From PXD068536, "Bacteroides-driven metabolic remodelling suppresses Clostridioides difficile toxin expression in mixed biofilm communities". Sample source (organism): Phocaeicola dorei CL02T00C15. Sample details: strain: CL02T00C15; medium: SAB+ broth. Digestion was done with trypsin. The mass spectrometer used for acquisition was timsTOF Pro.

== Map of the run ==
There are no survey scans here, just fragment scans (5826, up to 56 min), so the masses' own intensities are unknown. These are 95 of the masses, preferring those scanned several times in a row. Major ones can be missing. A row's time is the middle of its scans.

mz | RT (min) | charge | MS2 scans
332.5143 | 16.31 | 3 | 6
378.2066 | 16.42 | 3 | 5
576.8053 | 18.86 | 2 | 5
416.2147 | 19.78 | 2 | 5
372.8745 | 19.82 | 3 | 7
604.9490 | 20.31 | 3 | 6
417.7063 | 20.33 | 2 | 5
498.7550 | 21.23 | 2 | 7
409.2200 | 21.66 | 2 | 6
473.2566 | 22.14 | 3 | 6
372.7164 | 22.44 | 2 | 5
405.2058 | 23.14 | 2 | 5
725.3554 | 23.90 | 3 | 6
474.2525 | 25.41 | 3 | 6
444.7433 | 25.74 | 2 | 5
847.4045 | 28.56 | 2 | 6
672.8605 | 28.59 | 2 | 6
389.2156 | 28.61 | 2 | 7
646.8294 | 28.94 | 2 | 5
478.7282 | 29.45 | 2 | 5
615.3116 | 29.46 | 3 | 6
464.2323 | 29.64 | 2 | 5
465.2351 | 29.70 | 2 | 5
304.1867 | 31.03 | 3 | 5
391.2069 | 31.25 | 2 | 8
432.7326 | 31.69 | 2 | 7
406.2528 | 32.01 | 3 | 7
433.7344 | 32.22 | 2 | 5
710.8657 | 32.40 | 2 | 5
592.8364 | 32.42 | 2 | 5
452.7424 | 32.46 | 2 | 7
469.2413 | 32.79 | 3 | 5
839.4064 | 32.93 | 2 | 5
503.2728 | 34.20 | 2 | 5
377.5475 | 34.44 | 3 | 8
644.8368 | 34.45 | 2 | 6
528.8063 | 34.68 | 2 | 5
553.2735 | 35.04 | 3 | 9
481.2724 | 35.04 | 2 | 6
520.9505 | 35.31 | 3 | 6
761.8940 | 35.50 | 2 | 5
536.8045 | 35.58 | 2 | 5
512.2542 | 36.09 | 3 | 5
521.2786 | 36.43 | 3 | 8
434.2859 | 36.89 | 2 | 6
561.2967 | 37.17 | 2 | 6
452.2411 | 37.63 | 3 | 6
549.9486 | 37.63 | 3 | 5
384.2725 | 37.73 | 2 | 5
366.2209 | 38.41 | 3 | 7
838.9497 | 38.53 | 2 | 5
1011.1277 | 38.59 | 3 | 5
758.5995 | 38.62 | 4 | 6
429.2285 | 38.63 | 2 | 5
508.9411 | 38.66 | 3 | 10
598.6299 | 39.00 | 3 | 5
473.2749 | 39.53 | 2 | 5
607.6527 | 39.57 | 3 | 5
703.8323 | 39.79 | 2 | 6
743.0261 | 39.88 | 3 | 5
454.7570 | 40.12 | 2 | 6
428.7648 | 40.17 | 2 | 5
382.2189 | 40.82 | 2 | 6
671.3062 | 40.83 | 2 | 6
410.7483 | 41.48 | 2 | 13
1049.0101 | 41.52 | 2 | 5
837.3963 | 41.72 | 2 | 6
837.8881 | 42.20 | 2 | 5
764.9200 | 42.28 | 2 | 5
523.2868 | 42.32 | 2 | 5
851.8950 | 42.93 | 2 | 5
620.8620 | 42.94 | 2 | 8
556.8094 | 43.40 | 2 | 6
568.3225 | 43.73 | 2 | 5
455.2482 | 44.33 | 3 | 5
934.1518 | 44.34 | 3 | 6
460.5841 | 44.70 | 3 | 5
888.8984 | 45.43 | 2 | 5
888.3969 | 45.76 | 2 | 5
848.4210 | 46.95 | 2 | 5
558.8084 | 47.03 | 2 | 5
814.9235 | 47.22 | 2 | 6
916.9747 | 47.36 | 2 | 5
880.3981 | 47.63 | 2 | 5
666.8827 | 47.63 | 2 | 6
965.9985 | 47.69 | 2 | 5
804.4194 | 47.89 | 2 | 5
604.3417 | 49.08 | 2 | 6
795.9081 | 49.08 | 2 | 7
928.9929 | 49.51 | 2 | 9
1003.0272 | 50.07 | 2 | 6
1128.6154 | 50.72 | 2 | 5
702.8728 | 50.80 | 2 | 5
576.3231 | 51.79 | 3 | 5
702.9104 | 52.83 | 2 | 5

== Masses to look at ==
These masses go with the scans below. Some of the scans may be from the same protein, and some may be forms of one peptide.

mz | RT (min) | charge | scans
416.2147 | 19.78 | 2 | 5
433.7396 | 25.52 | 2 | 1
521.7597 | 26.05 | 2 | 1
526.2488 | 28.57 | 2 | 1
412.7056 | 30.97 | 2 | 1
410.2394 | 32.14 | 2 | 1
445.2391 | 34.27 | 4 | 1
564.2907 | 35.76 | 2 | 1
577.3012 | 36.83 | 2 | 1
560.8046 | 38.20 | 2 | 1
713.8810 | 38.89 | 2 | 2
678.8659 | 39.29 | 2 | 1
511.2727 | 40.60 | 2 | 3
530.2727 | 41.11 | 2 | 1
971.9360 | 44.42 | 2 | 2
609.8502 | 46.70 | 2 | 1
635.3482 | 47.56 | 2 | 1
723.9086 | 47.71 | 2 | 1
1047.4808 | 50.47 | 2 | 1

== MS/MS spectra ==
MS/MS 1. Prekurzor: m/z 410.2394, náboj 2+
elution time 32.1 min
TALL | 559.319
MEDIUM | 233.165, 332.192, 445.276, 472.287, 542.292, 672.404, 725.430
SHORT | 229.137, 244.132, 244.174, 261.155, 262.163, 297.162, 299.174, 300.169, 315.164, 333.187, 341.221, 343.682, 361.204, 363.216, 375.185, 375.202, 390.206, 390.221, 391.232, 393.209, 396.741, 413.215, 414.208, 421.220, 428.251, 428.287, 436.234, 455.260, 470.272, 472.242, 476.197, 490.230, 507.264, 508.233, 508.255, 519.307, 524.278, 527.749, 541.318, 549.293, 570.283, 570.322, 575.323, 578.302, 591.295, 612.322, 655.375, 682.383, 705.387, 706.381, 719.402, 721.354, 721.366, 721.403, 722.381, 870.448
First choice: FINLANK (prob. 0.99)
Protein: Minor fimbrium subunit Mfa1 C-terminal domain-containing protein (GKD17_07700, A0A858XL44)
Matched peaks:
233.165,a2
244.132,y2-NH3
261.155,b2
315.164,y3-NH3
332.192,y3
375.202,b3
413.215,int NLAN
428.251,y4-NH3
445.276,y4
470.272,b4-H2O
541.318,b5-H2O
542.292,b5-NH3
559.319,b5
655.375,y6-NH3
672.404,y6

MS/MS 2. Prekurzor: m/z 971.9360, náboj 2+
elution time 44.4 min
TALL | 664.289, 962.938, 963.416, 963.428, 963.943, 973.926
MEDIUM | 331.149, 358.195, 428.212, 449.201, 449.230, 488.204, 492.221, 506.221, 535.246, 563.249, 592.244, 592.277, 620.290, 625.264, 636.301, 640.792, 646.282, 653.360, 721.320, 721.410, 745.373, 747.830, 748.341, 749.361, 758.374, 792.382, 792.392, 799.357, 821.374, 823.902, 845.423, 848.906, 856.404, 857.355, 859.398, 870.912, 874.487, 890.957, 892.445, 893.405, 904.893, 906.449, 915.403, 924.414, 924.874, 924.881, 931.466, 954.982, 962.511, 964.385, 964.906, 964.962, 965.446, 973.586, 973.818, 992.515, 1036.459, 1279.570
First choice: SDVFGGTPFGGEATQGMER (prob. 0.99)
Protein: SusD family outer membrane lipoprotein NanU (nanU, A0A6L3IRP0)
Matched peaks:
449.201,b4
492.221,y4
506.221,b5
535.246,a6
563.249,b6
620.290,y5
636.301,a7
646.282,b7-H2O
664.289,b7
721.320,y6
747.830,y15(2+)
792.382,y7
821.374,y16(2+)
870.912,y17(2+)
962.938,p-H2O(2+)
963.416,p-NH3(2+)
965.446,b10
1279.570,y12

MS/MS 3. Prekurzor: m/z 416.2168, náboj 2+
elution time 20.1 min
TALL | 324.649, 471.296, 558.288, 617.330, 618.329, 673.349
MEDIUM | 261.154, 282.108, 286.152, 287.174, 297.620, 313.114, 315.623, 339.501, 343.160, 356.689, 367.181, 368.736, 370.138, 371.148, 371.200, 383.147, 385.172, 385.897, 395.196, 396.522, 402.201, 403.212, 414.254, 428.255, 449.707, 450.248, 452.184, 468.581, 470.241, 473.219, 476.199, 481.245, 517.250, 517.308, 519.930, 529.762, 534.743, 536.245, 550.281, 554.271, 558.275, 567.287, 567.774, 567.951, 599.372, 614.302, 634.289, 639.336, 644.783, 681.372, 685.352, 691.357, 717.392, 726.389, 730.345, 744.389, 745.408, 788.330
First choice: none found

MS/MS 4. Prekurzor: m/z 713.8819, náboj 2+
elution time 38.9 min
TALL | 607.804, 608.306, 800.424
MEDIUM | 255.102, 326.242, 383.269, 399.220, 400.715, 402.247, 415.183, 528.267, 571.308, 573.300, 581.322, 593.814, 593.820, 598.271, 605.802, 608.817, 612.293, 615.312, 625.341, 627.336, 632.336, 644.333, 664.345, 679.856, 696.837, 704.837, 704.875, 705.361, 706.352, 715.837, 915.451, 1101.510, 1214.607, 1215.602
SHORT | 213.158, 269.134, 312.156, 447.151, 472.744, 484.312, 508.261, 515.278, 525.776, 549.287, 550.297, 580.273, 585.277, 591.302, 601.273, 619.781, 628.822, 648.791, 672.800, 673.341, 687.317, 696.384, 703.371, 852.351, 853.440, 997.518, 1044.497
First choice: VLLGEDPATEINR (prob. 0.99)
Protein: SusD family outer membrane lipoprotein NanU (nanU, A0A6L3IRP0)
Matched peaks:
213.158,b2
326.242,b3
383.269,b4
400.715,y7(2+)
402.247,y3
415.183,int LGED
607.804,y11(2+)
608.306,y11(2+) iso1
615.312,y5-NH3
627.336,b6
632.336,y5
664.345,y12(2+)
703.371,y6
704.875,p-H2O(2+)
705.361,p-NH3(2+)
800.424,y7
915.451,y8
1044.497,y9
1101.510,y10
1214.607,y11
1215.602,y11 iso1

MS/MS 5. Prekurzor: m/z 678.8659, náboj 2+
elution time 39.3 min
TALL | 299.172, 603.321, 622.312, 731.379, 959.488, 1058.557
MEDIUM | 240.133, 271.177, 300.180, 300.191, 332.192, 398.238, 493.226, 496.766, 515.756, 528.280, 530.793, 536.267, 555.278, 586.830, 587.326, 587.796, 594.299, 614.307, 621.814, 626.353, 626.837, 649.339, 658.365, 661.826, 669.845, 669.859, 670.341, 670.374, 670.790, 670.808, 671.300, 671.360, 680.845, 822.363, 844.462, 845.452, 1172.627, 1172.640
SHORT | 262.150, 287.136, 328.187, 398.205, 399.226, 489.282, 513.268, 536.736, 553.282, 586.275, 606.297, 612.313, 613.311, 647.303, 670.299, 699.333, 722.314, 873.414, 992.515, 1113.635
First choice: NALVDIQNNISR (prob. 0.99)
Protein: SusD family outer membrane lipoprotein NanU (nanU, A0A6L3IRP0)
Matched peaks:
262.150,y2
271.177,a3
299.172,b3
328.187,int LVD
398.238,b4
399.226,int ALVD
489.282,y4
513.268,b5
603.321,y5
626.353,b6
669.859,p-H2O(2+)
731.379,y6
844.462,y7
959.488,y8
1058.557,y9

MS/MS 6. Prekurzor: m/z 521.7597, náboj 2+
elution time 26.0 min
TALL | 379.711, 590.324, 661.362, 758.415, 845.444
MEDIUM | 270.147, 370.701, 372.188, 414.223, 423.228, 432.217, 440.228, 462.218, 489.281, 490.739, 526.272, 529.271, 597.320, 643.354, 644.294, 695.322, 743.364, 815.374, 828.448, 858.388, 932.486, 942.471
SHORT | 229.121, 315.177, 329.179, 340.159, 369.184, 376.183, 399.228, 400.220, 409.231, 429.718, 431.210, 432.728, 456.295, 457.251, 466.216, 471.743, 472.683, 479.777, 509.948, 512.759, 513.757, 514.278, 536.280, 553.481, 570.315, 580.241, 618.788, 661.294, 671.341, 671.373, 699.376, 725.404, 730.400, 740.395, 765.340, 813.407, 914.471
First choice: LADVDPAEGR (prob. 0.90)
Protein: SusD/RagB family nutrient-binding outer membrane lipoprotein (CE91St7_23570, A0A076J0S8)
Matched peaks:
372.188,y7(2+)
399.228,b4
432.217,y4
512.759,p-H2O(2+)
529.271,y5
644.294,y6
743.364,y7
858.388,y8

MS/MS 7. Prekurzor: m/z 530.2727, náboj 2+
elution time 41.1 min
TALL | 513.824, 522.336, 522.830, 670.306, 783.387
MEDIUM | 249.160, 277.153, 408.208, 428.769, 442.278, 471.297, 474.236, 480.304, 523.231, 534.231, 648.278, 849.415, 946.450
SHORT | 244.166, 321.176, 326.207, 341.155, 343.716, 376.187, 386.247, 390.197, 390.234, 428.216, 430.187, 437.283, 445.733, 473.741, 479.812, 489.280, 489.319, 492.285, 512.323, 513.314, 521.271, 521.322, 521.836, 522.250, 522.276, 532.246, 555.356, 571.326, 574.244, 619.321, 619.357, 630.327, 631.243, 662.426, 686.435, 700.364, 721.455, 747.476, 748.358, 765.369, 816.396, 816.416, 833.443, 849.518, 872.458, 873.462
First choice: LYLFDSSSK (prob. 0.99)
Protein: Minor fimbrium subunit Mfa1 C-terminal domain-containing protein (GKD17_07700, A0A858XL44)
Matched peaks:
249.160,a2
277.153,b2
321.176,y3
376.187,int LFD
390.197,y4-H2O
390.234,b3
408.208,y4
521.271,p-H2O(2+)
523.231,y5
670.306,y6
765.369,y7-H2O
783.387,y7
946.450,y8

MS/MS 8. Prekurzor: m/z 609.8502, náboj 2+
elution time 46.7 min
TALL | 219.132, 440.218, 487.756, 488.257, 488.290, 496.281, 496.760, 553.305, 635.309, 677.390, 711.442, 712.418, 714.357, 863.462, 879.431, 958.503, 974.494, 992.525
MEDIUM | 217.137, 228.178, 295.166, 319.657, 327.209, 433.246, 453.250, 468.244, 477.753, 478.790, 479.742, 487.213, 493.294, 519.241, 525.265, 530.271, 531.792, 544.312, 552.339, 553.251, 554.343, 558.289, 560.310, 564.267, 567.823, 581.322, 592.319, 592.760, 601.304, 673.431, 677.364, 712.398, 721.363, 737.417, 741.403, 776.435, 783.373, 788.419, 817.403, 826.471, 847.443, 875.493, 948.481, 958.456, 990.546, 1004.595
First choice: none found

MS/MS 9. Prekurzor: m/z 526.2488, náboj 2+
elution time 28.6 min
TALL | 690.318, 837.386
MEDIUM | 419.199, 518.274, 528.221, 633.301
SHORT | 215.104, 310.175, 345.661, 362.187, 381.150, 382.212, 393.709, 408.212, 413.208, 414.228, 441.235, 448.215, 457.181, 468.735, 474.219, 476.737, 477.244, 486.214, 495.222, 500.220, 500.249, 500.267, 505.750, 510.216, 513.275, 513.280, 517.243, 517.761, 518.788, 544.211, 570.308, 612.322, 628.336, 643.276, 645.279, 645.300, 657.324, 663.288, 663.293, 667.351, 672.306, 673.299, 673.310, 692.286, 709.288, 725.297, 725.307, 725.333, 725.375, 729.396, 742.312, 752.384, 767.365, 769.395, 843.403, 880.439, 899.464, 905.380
First choice: DVFGDHAYK (prob. 0.99)
Protein: 3-oxoacyl-[acyl-carrier-protein] synthase 2 (fabF, A0A076J2S5)
Matched peaks:
215.104,b2
310.175,y2
345.661,y6(2+)
381.150,int GDHA
419.199,b4
457.181,int FGDH
468.735,y8(2+)
517.243,p-H2O(2+)
518.274,y4
633.301,y5
672.306,y6-H2O
673.299,y6-NH3
690.318,y6
742.312,b7
837.386,y7
905.380,b8

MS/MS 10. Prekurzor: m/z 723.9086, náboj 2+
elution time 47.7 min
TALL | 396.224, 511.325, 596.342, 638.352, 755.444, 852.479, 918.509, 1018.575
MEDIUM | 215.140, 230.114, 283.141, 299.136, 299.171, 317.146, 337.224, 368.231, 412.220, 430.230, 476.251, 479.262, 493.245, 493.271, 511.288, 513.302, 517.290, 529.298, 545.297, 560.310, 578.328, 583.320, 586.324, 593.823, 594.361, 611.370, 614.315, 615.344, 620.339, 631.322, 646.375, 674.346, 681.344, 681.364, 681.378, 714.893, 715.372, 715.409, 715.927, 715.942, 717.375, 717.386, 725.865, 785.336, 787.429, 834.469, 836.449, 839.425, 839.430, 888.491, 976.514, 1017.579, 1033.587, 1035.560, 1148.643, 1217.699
First choice: NALLFTNLGTVQR (prob. 0.90)
Protein: Tetratricopeptide repeat protein (F2Z07_05060, A0A5C6KP07)
Matched peaks:
299.171,b3
560.310,y5
714.893,p-H2O(2+)
888.491,y8
1035.560,y9
1148.643,y10

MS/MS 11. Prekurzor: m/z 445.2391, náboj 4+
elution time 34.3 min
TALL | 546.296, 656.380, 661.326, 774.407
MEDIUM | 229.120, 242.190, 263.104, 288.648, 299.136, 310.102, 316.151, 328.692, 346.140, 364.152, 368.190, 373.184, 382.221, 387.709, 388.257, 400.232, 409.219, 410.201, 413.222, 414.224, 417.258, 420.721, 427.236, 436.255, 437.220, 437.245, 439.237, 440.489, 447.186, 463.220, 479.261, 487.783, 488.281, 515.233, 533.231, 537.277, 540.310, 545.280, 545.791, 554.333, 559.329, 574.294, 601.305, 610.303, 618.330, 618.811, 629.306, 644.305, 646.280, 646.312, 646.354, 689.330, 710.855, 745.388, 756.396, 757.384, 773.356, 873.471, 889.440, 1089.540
First choice: IQRVYDLVEDQDKR picked at isotope +1 (prob. 0.25) or something else (prob. 0.75)
Protein: histidine kinase (E1J06_16060, A0AAX2R6I0), if the peptide is right
Matched peaks:
373.184,y9(3+)
400.232,y3-H2O
440.489,p-H2O(4+)
546.296,y4
644.305,y5-NH3
661.326,y5
757.384,b6-H2O
773.356,y6-NH3
889.440,y7

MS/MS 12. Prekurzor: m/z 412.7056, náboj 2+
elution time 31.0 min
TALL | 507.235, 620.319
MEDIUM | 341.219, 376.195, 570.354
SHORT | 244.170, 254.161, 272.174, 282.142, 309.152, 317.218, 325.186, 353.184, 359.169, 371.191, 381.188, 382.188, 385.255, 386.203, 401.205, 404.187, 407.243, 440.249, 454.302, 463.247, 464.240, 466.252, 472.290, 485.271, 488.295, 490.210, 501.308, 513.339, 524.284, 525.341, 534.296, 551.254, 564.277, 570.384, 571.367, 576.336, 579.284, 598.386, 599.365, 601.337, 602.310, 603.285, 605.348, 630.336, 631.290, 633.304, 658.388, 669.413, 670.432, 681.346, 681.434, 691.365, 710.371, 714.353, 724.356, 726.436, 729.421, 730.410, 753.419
First choice: GFIMSNR (prob. 0.85) or something else (prob. 0.15)
Protein: Minor fimbrium subunit Mfa1 C-terminal domain-containing protein (GKD17_07700, A0A858XL44)
Matched peaks:
359.169,y3-NH3
376.195,y3
404.187,p-NH3(2+)
490.210,y4-NH3
507.235,y4
602.310,y5-H2O
603.285,y5-NH3
620.319,y5

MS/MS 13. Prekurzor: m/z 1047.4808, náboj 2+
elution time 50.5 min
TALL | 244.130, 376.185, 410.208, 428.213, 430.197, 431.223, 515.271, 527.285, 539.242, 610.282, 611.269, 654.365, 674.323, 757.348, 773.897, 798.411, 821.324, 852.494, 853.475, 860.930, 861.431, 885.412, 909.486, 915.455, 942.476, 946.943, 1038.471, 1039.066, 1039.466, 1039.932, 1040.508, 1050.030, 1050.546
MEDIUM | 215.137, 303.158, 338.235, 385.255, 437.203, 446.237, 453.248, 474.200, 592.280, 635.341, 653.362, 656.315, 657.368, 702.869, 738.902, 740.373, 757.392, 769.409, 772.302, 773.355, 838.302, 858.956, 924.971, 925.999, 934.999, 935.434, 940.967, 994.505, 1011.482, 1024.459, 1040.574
First choice: SNLDLMDTYQGVFAYDNK (prob. 0.90)
Protein: SusD family outer membrane lipoprotein NanU (nanU, A0A6L3IRP0)
Matched peaks:
244.130,y2-NH3
376.185,y3
430.197,b4
539.242,y4
592.280,y5-H2O
610.282,y5
656.315,b6-H2O
674.323,b6
757.348,y6
946.943,y16(2+)
1024.459,y9-NH3
1038.471,p-H2O(2+)

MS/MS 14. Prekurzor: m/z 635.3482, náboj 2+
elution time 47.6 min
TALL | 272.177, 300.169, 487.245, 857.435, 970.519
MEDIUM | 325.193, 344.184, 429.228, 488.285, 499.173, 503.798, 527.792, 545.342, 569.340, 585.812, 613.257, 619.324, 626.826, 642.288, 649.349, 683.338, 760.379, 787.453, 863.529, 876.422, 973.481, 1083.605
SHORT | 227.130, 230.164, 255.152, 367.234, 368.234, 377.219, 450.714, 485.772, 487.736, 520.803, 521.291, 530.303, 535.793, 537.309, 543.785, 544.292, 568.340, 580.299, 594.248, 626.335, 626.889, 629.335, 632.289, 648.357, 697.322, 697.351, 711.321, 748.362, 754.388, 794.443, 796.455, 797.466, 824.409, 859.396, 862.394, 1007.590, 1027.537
First choice: WILPGNDDLVK (prob. 0.90)
Protein: DUF4374 domain-containing protein (E1J06_22230, A0AAX2QYG0)
Matched peaks:
272.177,a2
300.169,b2
429.228,y8(2+)
485.772,y9(2+)
626.335,p-H2O(2+)
626.826,p-NH3(2+)
760.379,y7
857.435,y8
970.519,y9
1083.605,y10

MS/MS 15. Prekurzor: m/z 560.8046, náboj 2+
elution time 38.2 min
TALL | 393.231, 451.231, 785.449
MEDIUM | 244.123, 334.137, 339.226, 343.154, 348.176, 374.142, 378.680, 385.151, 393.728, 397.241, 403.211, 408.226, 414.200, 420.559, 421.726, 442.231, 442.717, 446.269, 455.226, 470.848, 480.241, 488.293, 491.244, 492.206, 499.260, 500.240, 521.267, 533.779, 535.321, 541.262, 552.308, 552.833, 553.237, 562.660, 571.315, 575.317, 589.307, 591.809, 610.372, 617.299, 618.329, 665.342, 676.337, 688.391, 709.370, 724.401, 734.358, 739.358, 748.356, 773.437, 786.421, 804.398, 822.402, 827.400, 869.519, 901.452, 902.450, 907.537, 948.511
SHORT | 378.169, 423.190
First choice: TAYPIELGTR (prob. 0.90)
Protein: Phenylalanine--tRNA ligase alpha subunit (pheS, A0A5C6KHK5)
Matched peaks:
393.231,y7(2+)
446.269,y4
575.317,y5
688.391,y6
785.449,y7
948.511,y8

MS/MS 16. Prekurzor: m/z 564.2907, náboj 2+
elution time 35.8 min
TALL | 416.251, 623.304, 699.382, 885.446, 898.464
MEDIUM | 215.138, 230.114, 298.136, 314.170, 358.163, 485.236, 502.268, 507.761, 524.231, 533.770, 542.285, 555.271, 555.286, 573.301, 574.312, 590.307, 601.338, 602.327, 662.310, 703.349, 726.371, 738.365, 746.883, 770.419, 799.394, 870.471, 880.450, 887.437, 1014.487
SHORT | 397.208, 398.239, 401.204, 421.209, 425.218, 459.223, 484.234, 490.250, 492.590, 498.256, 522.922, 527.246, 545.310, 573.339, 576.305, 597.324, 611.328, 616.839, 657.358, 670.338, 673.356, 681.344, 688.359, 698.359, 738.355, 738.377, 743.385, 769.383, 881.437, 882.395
First choice: LEDAPWPATK (prob. 0.99)
Protein: DUF2795 domain-containing protein (CE91St7_17400, A0A076J565)
Matched peaks:
215.138,a2
358.163,b3
398.239,y4-H2O
416.251,y4
555.286,p-H2O(2+)
602.327,y5
699.382,y6
770.419,y7
885.446,y8
1014.487,y9

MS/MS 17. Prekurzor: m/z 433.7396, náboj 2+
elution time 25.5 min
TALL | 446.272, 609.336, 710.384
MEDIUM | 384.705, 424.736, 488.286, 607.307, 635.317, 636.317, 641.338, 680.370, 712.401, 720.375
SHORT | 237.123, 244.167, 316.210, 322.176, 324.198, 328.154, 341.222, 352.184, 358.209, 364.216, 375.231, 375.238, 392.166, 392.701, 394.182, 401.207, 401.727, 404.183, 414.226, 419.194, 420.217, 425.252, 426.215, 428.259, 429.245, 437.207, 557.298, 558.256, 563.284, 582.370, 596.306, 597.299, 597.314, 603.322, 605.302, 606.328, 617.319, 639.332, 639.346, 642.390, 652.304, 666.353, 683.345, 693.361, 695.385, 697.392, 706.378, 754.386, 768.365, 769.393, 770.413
First choice: GVTYATVR (prob. 0.99)
Protein: Minor fimbrium subunit Mfa1 C-terminal domain-containing protein (GKD17_07700, A0A858XL44)
Matched peaks:
358.209,y3-NH3
375.238,y3
424.736,p-H2O(2+)
428.259,y4-H2O
429.245,y4-NH3
446.272,y4
609.336,y5
693.361,y6-NH3
710.384,y6

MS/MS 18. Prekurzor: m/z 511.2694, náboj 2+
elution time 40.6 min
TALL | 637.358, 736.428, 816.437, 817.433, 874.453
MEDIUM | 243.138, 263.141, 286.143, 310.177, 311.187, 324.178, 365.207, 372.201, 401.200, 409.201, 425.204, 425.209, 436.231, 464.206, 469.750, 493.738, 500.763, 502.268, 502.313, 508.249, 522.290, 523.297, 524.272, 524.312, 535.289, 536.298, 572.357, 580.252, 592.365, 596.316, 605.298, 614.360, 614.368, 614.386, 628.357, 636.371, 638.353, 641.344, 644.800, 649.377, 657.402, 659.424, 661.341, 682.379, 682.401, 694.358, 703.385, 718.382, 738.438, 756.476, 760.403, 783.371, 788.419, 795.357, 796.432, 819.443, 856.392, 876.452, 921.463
First choice: FGGGMGNILR (prob. 0.85) or something else (prob. 0.15)
Protein: Xanthan lyase (DWW04_19755, A0A1Y3ZQY4)
Matched peaks:
372.201,y7-NH3(2+)
502.268,p-H2O(2+)
572.357,y5
703.385,y6
760.403,y7
817.433,y8
874.453,y9

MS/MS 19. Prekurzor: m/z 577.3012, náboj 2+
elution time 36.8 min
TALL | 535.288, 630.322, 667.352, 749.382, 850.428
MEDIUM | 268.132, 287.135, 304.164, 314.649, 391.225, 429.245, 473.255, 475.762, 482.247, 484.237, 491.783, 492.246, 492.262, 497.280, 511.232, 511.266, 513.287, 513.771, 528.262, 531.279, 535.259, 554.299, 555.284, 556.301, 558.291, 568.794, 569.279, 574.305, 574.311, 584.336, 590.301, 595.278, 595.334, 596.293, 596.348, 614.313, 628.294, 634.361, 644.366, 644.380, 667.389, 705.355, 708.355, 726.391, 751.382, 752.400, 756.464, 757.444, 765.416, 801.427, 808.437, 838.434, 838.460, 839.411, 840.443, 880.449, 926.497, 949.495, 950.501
First choice: GFVTDVPQYK (prob. 0.99)
Protein: HAD family phosphatase (F2Z07_14385, A0A6L3J1Q8)
Matched peaks:
304.164,b3
535.288,y4
568.794,p-NH3(2+)
634.361,y5
749.382,y6
850.428,y7
949.495,y8

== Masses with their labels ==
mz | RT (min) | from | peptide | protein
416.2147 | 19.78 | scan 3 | unknown | -
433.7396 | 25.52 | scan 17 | GVTYATVR | Minor fimbrium subunit Mfa1 C-terminal domain-containing protein (A0A858XL44)
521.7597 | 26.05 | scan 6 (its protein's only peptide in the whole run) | LADVDPAEGR | SusD/RagB family nutrient-binding outer membrane lipoprotein (A0A076J0S8) (rests on one peptide)
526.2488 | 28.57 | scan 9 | DVFGDHAYK | fabF
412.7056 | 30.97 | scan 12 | GFIMSNR | Minor fimbrium subunit Mfa1 C-terminal domain-containing protein (A0A858XL44)
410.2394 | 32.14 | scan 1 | FINLANK | Minor fimbrium subunit Mfa1 C-terminal domain-containing protein (A0A858XL44)
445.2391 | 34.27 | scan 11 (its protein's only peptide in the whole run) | IQRVYDLVEDQDKR picked at isotope +1 (only a guess) | histidine kinase (A0AAX2R6I0), if the peptide is right (rests on one peptide)
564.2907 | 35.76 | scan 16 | LEDAPWPATK | DUF2795 domain-containing protein (A0A076J565)
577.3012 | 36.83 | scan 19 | GFVTDVPQYK | HAD family phosphatase (A0A6L3J1Q8)
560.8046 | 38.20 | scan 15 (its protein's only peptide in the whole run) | TAYPIELGTR | pheS (rests on one peptide)
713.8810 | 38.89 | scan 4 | VLLGEDPATEINR | nanU
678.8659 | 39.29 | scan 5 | NALVDIQNNISR | nanU
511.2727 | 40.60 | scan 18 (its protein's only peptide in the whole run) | FGGGMGNILR | Xanthan lyase (A0A1Y3ZQY4) (rests on one peptide)
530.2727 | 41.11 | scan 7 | LYLFDSSSK | Minor fimbrium subunit Mfa1 C-terminal domain-containing protein (A0A858XL44)
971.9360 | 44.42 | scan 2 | SDVFGGTPFGGEATQGMER | nanU
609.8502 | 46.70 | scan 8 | unknown | -
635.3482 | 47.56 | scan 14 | WILPGNDDLVK | DUF4374 domain-containing protein (A0AAX2QYG0)
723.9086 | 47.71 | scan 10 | NALLFTNLGTVQR | Tetratricopeptide repeat protein (A0A5C6KP07)
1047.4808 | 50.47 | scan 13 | SNLDLMDTYQGVFAYDNK | nanU

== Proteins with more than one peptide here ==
- Scans 1, 7, 12 and 17: 4 peptides of Minor fimbrium subunit Mfa1 C-terminal domain-containing protein (GKD17_07700, A0A858XL44). These scans cover residues 80-88, 175-181, 230-237 and 243-249 of its 514 residues.
- Scans 2, 4, 5 and 13: 4 peptides of SusD family outer membrane lipoprotein NanU (nanU, A0A6L3IRP0). These scans cover residues 69-87, 240-269 and 400-412 of its 500 residues.